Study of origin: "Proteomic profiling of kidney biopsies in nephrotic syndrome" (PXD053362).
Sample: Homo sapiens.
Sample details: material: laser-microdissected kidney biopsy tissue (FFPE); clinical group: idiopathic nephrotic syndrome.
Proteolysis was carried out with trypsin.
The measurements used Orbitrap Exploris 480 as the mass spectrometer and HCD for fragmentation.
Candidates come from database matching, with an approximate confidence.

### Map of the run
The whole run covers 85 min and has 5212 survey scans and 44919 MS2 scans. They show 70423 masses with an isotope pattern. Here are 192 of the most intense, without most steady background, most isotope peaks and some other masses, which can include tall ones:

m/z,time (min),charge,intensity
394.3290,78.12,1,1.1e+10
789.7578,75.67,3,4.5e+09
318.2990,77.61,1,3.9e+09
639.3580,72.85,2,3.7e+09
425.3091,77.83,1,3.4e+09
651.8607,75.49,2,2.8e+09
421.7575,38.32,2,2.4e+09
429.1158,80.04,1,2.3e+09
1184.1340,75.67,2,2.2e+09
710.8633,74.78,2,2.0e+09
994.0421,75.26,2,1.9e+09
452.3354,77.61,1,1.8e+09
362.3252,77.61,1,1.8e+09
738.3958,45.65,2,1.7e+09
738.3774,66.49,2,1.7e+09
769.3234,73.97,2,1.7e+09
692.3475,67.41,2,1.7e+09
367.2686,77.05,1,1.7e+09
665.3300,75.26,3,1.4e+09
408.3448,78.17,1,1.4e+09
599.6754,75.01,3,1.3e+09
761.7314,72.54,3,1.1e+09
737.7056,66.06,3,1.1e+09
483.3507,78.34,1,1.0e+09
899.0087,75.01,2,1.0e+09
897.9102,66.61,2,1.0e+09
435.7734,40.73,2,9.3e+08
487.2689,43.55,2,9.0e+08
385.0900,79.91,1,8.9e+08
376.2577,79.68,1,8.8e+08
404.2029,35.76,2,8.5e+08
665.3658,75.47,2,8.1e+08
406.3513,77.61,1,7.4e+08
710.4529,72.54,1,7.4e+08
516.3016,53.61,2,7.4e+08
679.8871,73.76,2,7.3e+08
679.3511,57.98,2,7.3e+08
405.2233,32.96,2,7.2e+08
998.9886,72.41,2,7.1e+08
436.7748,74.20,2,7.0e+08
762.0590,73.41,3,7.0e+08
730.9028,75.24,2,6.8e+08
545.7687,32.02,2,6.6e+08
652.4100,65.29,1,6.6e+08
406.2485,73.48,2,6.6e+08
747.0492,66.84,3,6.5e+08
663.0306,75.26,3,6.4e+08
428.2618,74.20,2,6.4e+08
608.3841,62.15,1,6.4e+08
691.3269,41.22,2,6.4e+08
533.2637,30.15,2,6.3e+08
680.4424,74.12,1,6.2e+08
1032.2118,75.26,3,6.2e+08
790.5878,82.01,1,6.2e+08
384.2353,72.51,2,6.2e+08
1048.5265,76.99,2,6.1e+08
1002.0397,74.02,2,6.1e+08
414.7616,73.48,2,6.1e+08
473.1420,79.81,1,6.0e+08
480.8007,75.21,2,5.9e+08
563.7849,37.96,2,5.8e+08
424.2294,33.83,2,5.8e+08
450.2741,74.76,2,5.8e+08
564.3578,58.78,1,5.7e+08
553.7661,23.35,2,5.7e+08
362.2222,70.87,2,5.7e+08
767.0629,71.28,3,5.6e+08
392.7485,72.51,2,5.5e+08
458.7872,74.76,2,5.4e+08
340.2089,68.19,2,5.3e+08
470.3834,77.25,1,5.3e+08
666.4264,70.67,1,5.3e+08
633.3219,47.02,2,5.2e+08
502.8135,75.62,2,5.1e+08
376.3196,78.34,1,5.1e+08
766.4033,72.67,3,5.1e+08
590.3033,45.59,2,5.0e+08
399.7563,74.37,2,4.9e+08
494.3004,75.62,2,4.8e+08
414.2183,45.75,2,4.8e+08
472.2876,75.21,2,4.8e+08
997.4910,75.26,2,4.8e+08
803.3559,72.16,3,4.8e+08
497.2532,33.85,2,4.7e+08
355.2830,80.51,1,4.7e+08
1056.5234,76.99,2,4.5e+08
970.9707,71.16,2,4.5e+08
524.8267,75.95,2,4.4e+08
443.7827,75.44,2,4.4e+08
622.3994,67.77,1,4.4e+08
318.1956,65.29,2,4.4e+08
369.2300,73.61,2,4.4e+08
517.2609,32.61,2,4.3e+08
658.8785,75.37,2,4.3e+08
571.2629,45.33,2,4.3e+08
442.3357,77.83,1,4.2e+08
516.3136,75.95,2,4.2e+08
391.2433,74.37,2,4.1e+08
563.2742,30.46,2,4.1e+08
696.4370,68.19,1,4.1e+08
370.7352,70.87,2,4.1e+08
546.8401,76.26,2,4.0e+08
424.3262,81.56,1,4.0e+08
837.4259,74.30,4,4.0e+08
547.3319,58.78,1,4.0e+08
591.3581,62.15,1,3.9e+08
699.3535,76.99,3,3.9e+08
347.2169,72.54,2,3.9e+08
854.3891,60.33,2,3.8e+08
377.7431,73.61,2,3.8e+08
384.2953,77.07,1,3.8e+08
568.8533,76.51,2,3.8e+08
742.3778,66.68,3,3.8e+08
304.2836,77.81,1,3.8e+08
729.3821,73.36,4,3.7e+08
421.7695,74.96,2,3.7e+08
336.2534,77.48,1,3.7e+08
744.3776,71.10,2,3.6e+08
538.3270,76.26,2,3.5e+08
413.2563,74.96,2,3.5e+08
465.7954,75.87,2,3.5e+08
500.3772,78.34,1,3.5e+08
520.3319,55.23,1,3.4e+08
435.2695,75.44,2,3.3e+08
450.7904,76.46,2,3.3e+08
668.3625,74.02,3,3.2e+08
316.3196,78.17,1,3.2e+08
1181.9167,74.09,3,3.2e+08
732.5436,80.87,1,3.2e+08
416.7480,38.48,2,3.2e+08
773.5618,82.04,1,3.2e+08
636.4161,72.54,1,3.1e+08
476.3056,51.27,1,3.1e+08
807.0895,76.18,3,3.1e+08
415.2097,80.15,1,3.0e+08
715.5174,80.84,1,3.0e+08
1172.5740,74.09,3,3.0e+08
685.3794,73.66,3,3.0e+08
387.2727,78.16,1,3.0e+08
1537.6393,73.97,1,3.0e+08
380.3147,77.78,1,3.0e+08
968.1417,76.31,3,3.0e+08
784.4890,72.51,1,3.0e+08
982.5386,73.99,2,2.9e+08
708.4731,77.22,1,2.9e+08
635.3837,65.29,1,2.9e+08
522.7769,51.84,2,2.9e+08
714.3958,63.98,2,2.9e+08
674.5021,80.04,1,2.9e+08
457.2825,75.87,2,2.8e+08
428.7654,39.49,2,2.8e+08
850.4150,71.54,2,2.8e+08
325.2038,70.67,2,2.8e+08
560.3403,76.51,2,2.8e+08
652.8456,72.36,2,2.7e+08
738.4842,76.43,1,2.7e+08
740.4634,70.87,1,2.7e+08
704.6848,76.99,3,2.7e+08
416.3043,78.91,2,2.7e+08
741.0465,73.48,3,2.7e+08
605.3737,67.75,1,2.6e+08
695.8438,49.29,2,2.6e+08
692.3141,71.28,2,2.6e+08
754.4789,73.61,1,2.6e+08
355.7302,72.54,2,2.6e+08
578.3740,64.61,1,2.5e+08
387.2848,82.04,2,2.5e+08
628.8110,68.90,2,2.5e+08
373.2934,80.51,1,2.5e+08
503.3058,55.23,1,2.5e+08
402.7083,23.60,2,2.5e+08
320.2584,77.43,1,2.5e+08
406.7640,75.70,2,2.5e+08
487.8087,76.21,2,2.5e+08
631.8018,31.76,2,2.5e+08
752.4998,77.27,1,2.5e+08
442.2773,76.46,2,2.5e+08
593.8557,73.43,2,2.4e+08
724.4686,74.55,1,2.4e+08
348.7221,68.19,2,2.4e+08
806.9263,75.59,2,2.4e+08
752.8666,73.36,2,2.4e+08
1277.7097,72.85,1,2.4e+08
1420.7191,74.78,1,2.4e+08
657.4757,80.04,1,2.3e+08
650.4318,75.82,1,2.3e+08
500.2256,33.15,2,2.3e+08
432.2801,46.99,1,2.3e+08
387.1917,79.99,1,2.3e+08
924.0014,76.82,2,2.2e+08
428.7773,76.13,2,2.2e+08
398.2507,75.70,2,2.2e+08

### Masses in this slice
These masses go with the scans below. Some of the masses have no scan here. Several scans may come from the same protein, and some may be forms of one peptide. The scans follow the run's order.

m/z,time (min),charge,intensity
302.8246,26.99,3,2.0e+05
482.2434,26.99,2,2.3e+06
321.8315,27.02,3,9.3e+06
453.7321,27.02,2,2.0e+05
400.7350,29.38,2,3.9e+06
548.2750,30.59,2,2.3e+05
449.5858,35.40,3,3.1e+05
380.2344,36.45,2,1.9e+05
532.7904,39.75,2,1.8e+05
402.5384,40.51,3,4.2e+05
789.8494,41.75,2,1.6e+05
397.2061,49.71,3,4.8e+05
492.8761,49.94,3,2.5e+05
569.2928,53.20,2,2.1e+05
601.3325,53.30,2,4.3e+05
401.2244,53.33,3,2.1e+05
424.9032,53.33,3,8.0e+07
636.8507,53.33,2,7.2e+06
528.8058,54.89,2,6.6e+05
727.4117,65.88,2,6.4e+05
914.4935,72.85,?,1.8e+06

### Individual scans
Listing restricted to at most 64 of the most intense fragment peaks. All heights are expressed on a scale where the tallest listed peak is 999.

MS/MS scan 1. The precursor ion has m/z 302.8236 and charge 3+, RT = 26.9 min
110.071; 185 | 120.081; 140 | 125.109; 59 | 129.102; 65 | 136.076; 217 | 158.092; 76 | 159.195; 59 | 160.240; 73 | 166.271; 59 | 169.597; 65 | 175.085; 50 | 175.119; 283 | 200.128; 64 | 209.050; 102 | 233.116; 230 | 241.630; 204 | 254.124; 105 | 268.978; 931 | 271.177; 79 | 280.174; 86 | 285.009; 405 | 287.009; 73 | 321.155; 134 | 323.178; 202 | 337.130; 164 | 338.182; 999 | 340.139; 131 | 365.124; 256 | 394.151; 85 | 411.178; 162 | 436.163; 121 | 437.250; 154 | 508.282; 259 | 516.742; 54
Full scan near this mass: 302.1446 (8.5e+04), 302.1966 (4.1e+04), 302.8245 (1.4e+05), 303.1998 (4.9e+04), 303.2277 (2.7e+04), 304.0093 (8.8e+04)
Interpretation: NFHAVYR
ID confidence: 99%
From: Protein S100-A8 (S100A8, P05109)
Fragment matches: 175.12 y1; 338.18 y2; 169.60 y2^2; 437.25 y3; 508.28 y4; 323.18 y5^2; 158.09 y1-NH3; 321.16 y2-NH3; 110.07 immonium H; 120.08 immonium F; 136.08 immonium Y

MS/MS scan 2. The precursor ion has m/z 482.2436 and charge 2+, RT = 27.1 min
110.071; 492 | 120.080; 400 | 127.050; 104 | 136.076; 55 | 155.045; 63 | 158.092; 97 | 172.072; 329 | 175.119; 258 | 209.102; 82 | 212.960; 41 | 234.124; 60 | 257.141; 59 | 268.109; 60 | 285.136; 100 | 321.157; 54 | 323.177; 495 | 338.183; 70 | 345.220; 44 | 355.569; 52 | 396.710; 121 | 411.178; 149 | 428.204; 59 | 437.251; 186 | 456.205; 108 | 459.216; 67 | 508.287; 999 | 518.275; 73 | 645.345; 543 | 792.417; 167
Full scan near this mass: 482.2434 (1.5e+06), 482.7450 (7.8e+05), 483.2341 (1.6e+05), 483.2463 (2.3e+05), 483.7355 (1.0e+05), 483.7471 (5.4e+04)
Compared with scan 1, the neutral mass is about 57.02 Da heavier. The two peak together, so the shorter may have broken off the longer in the ion source. Recurring here: that scan's y1, y2, y3, y4 and y5^2.
Interpretation: GNFHAVYR
ID confidence: 99%
From: Protein S100-A8 (S100A8, P05109)
Fragment matches: 175.12 y1; 338.18 y2; 437.25 y3; 508.29 y4; 645.35 y5; 323.18 y5^2; 792.42 y6; 396.71 y6^2; 172.07 b2; 456.21 b4; 158.09 y1-NH3; 321.16 y2-NH3; 155.05 b2-NH3; 428.20 a4; 209.10 int. HA; 257.14 int. FH-CO; 285.14 int. FH; 110.07 immonium H; 120.08 immonium F; 136.08 immonium Y

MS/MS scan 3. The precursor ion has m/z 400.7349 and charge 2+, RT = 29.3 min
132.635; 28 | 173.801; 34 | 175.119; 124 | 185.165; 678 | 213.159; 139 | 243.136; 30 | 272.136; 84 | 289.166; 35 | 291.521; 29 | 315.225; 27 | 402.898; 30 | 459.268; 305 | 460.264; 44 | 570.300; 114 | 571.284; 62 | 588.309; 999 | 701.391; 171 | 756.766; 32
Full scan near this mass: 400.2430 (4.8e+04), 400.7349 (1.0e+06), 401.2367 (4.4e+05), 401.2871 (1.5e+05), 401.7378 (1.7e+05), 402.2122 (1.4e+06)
Interpretation: VIEGINR
ID confidence: 99%
From: Suprabasin (SBSN, Q6UWP8)
Fragment matches: 175.12 y1; 289.17 y2; 459.27 y4; 588.31 y5; 701.39 y6; 213.16 b2; 272.14 y2-NH3; 570.30 y5-H2O; 571.28 y5-NH3; 185.17 a2; 243.14 int. IE

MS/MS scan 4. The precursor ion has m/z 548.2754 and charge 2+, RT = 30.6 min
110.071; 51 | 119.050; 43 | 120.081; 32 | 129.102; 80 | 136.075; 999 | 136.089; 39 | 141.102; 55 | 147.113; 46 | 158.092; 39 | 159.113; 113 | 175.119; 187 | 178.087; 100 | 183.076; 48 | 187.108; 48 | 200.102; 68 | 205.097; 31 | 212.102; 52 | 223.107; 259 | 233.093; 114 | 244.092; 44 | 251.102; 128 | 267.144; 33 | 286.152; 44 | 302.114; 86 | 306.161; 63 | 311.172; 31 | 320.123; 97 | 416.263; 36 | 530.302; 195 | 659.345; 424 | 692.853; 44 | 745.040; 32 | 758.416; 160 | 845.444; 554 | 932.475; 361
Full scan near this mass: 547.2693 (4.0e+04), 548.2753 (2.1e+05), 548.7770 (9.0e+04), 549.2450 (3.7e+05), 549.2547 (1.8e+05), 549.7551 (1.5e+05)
Interpretation: YSSVENIQR
ID confidence: 99%
From: Junction plakoglobin (JUP, P14923)
Fragment matches: 175.12 y1; 416.26 y3; 530.30 y4; 659.35 y5; 758.42 y6; 845.44 y7; 932.48 y8; 251.10 b2; 158.09 y1-NH3; 286.15 y2-NH3; 233.09 b2-H2O; 320.12 b3-H2O; 223.11 a2; 159.11 int. SV-CO; 187.11 int. SV; 244.09 int. EN; 136.08 immonium Y

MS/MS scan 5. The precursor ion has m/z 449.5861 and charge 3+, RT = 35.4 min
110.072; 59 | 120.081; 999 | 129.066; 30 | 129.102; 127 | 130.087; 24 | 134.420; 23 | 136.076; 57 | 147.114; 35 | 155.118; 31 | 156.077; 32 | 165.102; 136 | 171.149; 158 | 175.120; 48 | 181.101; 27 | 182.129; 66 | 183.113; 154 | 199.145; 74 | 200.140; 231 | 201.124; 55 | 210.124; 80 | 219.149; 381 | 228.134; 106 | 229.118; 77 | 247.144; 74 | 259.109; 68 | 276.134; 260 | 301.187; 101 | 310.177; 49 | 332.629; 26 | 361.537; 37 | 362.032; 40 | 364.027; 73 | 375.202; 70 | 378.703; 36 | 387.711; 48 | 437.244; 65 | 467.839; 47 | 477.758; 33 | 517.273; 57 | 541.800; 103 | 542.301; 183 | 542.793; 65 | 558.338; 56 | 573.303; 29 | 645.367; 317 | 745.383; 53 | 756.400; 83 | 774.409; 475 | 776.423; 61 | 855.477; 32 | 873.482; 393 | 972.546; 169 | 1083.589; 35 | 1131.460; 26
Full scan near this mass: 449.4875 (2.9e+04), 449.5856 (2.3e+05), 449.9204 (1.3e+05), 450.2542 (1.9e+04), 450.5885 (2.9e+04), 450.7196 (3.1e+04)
Interpretation: VFQVVESTRPGK
ID confidence: 99%
From: Heparanase (HPSE, Q9Y251)
Fragment matches: 147.11 y1; 301.19 y3; 558.34 y5; 645.37 y6; 774.41 y7; 387.71 y7^2; 873.48 y8; 437.24 y8^2; 972.55 y9; 247.14 b2; 375.20 b3; 129.10 y1-H2O; 130.09 y1-NH3; 756.40 y7-H2O; 378.70 y7-H2O^2; 855.48 y8-H2O; 1083.59 y10-NH3; 541.80 y10-H2O^2; 542.30 y10-NH3^2; 219.15 a2; 171.15 int. VV-CO; 199.15 int. VV; 200.14 int. QV-CO; 201.12 int. VE-CO; 228.13 int. QV; 229.12 int. VE; 276.13 int. FQ; 120.08 immonium F

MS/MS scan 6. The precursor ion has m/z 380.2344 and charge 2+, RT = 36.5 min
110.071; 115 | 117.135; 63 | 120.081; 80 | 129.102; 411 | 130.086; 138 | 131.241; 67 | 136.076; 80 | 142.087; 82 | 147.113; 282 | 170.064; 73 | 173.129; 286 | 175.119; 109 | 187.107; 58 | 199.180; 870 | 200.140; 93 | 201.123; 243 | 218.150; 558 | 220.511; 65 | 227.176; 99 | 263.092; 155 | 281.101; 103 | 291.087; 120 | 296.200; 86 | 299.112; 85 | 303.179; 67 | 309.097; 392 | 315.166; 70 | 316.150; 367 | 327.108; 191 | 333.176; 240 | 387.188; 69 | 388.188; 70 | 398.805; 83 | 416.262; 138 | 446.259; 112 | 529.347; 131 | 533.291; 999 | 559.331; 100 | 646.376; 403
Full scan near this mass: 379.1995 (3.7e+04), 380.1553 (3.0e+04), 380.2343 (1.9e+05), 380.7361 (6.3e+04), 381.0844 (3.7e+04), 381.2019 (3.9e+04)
Interpretation: IISLDAK
ID confidence: 99%
From: Bifunctional glutamate/proline--tRNA ligase (EPRS1, P07814)
Fragment matches: 147.11 y1; 218.15 y2; 333.18 y3; 446.26 y4; 533.29 y5; 646.38 y6; 227.18 b2; 129.10 y1-H2O; 130.09 y1-NH3; 200.14 y2-H2O; 201.12 y2-NH3; 315.17 y3-H2O; 316.15 y3-NH3; 296.20 b3-H2O; 199.18 a2; 387.19 int. SLDA

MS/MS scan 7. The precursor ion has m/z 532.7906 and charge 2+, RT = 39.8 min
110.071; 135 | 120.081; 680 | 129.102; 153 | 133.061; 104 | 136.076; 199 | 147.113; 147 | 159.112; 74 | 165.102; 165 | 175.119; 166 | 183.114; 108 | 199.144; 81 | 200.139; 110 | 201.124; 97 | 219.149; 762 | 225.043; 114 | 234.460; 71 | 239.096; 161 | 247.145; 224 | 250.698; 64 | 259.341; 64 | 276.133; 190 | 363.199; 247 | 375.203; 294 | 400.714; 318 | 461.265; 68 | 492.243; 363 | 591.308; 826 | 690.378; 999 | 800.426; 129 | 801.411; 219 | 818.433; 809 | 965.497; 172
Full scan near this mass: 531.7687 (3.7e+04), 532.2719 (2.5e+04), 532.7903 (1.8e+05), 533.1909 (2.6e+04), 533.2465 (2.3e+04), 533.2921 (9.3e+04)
Against scan 5, the neutral mass is about 282.17 Da lighter. The peaks in common include scan 5's b2 and b3. Shifted by that mass: scan 5's y6 to 363.20 (y3 here), y7 to 492.24 (y4 here), y8 to 591.31 (y5 here), y9 to 690.38 (y6 here).
Interpretation: VFQVVESTR
ID confidence: 99%
From: Heparanase (HPSE, Q9Y251)
Fragment matches: 175.12 y1; 363.20 y3; 492.24 y4; 591.31 y5; 690.38 y6; 818.43 y7; 965.50 y8; 247.15 b2; 375.20 b3; 800.43 y7-H2O; 801.41 y7-NH3; 400.71 y7-H2O^2; 219.15 a2; 199.14 int. VV; 276.13 int. FQ; 120.08 immonium F

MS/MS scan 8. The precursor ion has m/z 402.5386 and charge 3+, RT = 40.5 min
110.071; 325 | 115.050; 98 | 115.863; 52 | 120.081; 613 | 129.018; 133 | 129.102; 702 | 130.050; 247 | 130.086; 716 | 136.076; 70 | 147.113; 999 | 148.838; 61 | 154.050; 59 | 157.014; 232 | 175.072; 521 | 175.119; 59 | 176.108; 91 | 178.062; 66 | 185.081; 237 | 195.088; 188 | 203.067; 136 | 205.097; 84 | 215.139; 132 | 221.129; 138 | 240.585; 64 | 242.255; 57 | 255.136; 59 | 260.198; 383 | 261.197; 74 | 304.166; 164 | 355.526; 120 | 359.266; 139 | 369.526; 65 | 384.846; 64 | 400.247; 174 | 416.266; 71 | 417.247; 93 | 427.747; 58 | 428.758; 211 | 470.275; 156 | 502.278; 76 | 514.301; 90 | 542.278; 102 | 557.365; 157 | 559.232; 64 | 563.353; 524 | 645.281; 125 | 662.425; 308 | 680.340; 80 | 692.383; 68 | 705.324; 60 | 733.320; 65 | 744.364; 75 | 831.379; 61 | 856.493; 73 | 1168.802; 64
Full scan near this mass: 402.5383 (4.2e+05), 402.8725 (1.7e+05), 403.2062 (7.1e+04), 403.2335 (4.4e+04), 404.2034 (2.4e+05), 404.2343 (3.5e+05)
Interpretation: DSM(ox)GHVGFVIK
ID confidence: 99%
From: Syntenin-2 (SDCBP2, Q9H190)
Fragment matches: 147.11 y1; 260.20 y2; 359.27 y3; 563.35 y5; 662.43 y6; 400.25 y7^2; 856.49 y8; 428.76 y8^2; 502.28 y9^2; 203.07 b2; 129.10 y1-H2O; 130.09 y1-NH3; 470.28 y9-CH4SO^2; 175.07 a2; 195.09 int. GH; 205.10 int. GF; 304.17 int. VGF; 110.07 immonium H; 120.08 immonium F

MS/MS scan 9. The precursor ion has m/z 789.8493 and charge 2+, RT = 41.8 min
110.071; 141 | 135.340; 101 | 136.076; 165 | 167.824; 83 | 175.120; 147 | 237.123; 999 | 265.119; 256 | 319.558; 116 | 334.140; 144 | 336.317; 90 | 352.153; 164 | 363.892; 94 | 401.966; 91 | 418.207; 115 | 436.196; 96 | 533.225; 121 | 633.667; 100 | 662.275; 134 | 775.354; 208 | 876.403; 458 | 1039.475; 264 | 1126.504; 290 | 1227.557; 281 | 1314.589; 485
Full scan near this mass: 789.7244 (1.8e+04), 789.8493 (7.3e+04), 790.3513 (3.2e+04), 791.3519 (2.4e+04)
Interpretation: TYSTSYTLEDQDR
ID confidence: 99%
From: UDP-glucuronosyltransferase 1A7 (UGT1A7, Q9HAW7)
Fragment matches: 175.12 y1; 418.21 y3; 533.23 y4; 662.28 y5; 775.35 y6; 876.40 y7; 1039.48 y8; 1126.50 y9; 1227.56 y10; 1314.59 y11; 265.12 b2; 352.15 b3; 334.14 b3-H2O; 237.12 a2; 136.08 immonium Y

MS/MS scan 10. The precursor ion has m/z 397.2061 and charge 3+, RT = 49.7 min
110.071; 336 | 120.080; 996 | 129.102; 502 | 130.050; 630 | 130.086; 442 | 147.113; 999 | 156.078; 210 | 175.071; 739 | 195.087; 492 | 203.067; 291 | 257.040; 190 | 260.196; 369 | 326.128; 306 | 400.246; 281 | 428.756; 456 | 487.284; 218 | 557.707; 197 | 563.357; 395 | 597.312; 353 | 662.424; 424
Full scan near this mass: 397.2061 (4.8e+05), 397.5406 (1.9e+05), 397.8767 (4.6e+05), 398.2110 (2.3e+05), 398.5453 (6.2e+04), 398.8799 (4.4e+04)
Against scan 8, the neutral mass is about 16.00 Da lighter. Recurring here: that scan's b2, y1, y2, y5, y6, y7^2 and y8^2.
Interpretation: DSMGHVGFVIK
ID confidence: 99%
From: Syntenin-2 (SDCBP2, Q9H190)
Fragment matches: 147.11 y1; 260.20 y2; 563.36 y5; 662.42 y6; 400.25 y7^2; 428.76 y8^2; 203.07 b2; 129.10 y1-H2O; 130.09 y1-NH3; 175.07 a2; 195.09 int. GH; 326.13 int. MGH; 110.07 immonium H; 120.08 immonium F

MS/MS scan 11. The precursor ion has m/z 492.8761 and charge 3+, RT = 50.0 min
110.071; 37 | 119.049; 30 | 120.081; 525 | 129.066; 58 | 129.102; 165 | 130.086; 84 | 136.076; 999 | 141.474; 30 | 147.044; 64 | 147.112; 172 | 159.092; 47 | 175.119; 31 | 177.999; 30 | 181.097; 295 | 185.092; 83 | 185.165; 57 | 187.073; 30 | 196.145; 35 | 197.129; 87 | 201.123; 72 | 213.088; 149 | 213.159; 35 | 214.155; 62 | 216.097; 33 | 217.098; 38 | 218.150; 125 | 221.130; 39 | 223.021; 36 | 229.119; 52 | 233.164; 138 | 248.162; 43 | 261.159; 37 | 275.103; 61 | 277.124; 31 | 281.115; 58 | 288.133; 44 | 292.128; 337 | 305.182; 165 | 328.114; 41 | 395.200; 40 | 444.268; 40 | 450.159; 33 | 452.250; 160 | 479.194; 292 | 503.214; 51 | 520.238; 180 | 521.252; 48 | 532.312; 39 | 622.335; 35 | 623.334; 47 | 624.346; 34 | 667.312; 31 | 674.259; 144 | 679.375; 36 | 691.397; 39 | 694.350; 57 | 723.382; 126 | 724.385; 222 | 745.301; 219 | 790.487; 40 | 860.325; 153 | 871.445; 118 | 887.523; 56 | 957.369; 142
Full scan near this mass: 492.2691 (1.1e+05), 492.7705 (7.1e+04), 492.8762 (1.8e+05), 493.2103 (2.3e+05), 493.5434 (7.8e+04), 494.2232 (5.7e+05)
Interpretation: YQIDPDAC(cys)FSAK
ID confidence: 90%
From: Non-selective voltage-gated ion channel VDAC1 (VDAC1, P21796)
Fragment matches: 147.11 y1; 218.15 y2; 305.18 y3; 452.25 y4; 674.26 y5; 745.30 y6; 860.33 y7; 957.37 y8; 479.19 y8^2; 292.13 b2; 520.24 b4; 129.10 y1-H2O; 130.09 y1-NH3; 201.12 y2-NH3; 275.10 b2-NH3; 503.21 b4-NH3; 185.09 int. DP-CO; 187.07 int. DA; 213.09 int. DP; 229.12 int. ID; 328.11 int. DPD; 120.08 immonium F; 136.08 immonium Y

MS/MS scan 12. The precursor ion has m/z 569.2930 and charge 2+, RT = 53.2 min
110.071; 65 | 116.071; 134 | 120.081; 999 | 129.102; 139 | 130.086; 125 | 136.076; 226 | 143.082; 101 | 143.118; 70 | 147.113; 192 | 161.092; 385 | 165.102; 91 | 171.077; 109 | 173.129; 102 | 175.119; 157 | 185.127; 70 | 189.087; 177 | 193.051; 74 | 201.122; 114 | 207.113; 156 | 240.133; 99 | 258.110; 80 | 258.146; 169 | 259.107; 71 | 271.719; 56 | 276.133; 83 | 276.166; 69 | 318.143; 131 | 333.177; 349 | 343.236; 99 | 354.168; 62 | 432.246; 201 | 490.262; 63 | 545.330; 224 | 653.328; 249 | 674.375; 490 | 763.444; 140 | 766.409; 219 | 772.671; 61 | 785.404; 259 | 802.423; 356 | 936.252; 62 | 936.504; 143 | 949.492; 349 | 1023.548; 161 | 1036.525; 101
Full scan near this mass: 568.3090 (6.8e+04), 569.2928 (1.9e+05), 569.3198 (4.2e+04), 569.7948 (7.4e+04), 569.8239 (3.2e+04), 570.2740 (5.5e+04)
Interpretation: TSFQELVGEK
ID confidence: 99%
From: Prostaglandin G/H synthase 1 (PTGS1, P23219)
Fragment matches: 147.11 y1; 333.18 y3; 432.25 y4; 545.33 y5; 674.38 y6; 802.42 y7; 949.49 y8; 1036.53 y9; 189.09 b2; 129.10 y1-H2O; 130.09 y1-NH3; 258.15 y2-H2O; 785.40 y7-NH3; 171.08 b2-H2O; 318.14 b3-H2O; 161.09 a2; 258.11 int. QE; 276.13 int. FQ; 120.08 immonium F

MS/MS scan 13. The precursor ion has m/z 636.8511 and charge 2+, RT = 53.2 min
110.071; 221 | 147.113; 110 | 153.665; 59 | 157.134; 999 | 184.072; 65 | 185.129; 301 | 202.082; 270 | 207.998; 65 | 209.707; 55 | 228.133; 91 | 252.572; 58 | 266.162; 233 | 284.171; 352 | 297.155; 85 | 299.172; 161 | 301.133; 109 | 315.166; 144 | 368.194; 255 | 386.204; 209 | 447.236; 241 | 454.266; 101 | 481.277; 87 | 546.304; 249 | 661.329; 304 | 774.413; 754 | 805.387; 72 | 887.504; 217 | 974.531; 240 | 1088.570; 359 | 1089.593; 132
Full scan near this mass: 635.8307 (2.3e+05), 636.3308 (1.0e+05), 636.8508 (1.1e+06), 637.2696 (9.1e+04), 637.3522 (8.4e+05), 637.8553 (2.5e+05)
Interpretation: ALNSIIDVYHK
ID confidence: 99%
From: Protein S100-A8 (S100A8, P05109)
Fragment matches: 147.11 y1; 284.17 y2; 447.24 y3; 546.30 y4; 661.33 y5; 774.41 y6; 887.50 y7; 974.53 y8; 1088.57 y9; 185.13 b2; 299.17 b3; 386.20 b4; 266.16 y2-H2O; 368.19 b4-H2O; 481.28 b5-H2O; 157.13 a2; 184.07 int. NS-H2O; 202.08 int. NS; 228.13 int. LN; 297.16 int. LNS-H2O; 315.17 int. LNS; 110.07 immonium H

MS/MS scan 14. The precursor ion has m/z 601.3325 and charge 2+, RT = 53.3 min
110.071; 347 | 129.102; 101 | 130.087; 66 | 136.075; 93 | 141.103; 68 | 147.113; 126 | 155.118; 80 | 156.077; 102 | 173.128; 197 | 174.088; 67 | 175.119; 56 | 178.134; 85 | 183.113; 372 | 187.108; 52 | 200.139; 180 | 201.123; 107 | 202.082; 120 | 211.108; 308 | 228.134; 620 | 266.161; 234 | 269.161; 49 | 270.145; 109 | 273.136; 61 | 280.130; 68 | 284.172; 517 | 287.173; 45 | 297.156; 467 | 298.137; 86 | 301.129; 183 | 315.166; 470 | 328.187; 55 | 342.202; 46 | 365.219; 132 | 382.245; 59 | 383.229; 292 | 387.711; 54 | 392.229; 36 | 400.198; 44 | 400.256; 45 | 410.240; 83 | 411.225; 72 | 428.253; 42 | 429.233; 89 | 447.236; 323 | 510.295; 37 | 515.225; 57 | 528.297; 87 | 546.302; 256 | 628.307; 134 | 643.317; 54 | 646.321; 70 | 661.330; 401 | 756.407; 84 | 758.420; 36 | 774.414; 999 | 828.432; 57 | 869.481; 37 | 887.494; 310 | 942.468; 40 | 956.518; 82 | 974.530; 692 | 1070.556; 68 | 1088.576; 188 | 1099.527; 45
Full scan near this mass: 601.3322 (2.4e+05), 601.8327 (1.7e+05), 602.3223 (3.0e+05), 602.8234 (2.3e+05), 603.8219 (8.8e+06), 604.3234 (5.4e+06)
Relative to scan 13, the neutral mass is about 71.04 Da lighter. The two peak together, so the shorter may have broken off the longer in the ion source. Shared peaks include scan 13's y2, y3, y4, y5, y6, y7, y8 and y9. Shifted by that mass: scan 13's b3 to 228.13 (b2 here), b4 to 315.17 (b3 here).
Interpretation: LNSIIDVYHK
ID confidence: 99%
From: Protein S100-A8 (S100A8, P05109)
Fragment matches: 147.11 y1; 284.17 y2; 447.24 y3; 546.30 y4; 661.33 y5; 774.41 y6; 387.71 y6^2; 887.49 y7; 974.53 y8; 1088.58 y9; 228.13 b2; 315.17 b3; 428.25 b4; 129.10 y1-H2O; 130.09 y1-NH3; 266.16 y2-H2O; 528.30 y4-H2O; 643.32 y5-H2O; 756.41 y6-H2O; 869.48 y7-H2O; 956.52 y8-H2O; 1070.56 y9-H2O; 211.11 b2-NH3; 297.16 b3-H2O; 298.14 b3-NH3; 410.24 b4-H2O; 411.23 b4-NH3; 200.14 a2; 287.17 a3; 400.26 a4; 173.13 int. SI-CO; 174.09 int. NS-CO; 183.11 int. SI-H2O; 201.12 int. SI; 202.08 int. NS; 273.14 int. YH-CO; 301.13 int. YH; 328.19 int. IDV; 342.20 int. IID; 400.20 int. VYH; 429.23 int. SIID; 515.23 int. DVYH; 110.07 immonium H; 136.08 immonium Y

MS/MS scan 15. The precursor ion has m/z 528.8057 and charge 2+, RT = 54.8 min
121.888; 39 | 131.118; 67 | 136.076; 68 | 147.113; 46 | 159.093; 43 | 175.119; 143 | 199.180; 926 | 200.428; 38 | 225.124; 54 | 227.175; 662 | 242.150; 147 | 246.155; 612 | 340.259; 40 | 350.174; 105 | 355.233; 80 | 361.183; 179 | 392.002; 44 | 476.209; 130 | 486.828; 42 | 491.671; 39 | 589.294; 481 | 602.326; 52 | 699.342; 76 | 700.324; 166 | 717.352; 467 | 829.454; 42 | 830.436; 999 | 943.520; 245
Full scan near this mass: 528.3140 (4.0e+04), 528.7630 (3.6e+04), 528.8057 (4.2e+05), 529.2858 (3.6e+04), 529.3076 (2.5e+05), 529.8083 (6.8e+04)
Interpretation: LLQIGN(deam)ELR
ID confidence: 85%
Competing matches: LLLDLAENR [10%]
From: CREB3 regulatory factor (CREBRF, Q8IUR6)
Fragment matches, assuming the first: 175.12 y1; 589.29 y5; 830.44 y7; 943.52 y8; 227.18 b2; 355.23 b3; 199.18 a2; 242.15 int. LQ

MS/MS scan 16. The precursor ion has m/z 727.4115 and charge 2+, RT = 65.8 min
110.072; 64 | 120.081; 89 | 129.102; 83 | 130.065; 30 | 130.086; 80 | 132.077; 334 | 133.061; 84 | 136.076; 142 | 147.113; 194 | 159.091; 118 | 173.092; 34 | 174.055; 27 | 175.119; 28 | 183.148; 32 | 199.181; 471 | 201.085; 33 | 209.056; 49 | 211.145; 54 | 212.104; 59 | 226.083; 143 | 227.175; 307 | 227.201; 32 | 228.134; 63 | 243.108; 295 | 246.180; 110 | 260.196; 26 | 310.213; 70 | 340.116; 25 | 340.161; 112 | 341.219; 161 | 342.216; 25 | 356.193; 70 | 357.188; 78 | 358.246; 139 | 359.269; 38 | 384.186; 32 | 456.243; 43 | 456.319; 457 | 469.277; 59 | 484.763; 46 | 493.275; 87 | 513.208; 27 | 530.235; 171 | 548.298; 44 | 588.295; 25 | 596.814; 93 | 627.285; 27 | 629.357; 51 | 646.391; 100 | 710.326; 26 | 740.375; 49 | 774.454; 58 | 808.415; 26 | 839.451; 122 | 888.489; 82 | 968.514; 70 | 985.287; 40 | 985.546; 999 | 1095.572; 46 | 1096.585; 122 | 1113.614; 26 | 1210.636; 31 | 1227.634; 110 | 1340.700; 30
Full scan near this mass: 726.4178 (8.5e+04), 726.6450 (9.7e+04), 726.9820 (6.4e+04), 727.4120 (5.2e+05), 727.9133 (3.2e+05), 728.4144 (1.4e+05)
Interpretation: LLNQPNQW(kyn)PLVK
ID confidence: 90%
From: Junction plakoglobin (JUP, P14923)
Fragment matches: 147.11 y1; 246.18 y2; 359.27 y3; 456.32 y4; 646.39 y5; 774.45 y6; 888.49 y7; 985.55 y8; 493.28 y8^2; 1113.61 y9; 1227.63 y10; 227.18 b2; 341.22 b3; 469.28 b4; 808.42 b7; 1095.57 b9; 129.10 y1-H2O; 130.09 y1-NH3; 629.36 y5-NH3; 968.51 y8-NH3; 484.76 y8-NH3^2; 1096.59 y9-NH3; 1210.64 y10-NH3; 199.18 a2; 183.15 int. PL-CO; 211.15 int. PL; 212.10 int. PN; 228.13 int. LN; 243.11 int. NQ; 310.21 int. PLV; 340.16 int. NQP; 356.19 int. LNQ; 530.24 int. PNQW(kyn); 627.29 int. PNQW(kyn)P; 740.38 int. PNQW(kyn)PL; 159.09 immonium W

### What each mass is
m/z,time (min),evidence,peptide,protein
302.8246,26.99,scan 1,NFHAVYR,S100A8
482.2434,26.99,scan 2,GNFHAVYR,S100A8
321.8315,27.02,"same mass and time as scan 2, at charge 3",GNFHAVYR,S100A8
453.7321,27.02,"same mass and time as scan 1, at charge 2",NFHAVYR,S100A8
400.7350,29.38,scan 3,VIEGINR,SBSN
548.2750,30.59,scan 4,YSSVENIQR,JUP
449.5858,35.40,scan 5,VFQVVESTRPGK,HPSE
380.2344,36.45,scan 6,IISLDAK,EPRS1
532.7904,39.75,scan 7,VFQVVESTR,HPSE
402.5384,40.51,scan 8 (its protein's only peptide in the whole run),DSM(ox)GHVGFVIK,SDCBP2 (rests on one peptide)
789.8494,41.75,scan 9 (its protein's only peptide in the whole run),TYSTSYTLEDQDR,UGT1A7 (rests on one peptide)
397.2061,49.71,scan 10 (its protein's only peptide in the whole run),DSMGHVGFVIK,SDCBP2 (rests on one peptide)
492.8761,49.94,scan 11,YQIDPDAC(cys)FSAK,VDAC1
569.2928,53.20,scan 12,TSFQELVGEK,PTGS1
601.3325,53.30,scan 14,LNSIIDVYHK,S100A8
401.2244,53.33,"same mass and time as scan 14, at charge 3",LNSIIDVYHK,S100A8
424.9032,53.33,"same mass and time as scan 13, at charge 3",ALNSIIDVYHK,S100A8
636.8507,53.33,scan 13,ALNSIIDVYHK,S100A8
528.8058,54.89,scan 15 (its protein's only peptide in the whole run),LLQIGN(deam)ELR,CREBRF (rests on one peptide)
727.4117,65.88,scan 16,LLNQPNQW(kyn)PLVK,JUP
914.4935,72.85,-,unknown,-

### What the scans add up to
- Scans 1, 2, 13 and 14: 4 peptides of Protein S100-A8 (S100A8, P05109). These scans cover residues 8-18 and 24-31 of its 93 residues.
- Scans 4 and 16: 2 peptides of Junction plakoglobin (JUP, P14923). These scans cover residues 488-499 and 594-602 of its 745 residues.
- Scans 5 and 7: 2 peptides of Heparanase (HPSE, Q9Y251). These scans cover residues 326-337 of its 543 residues.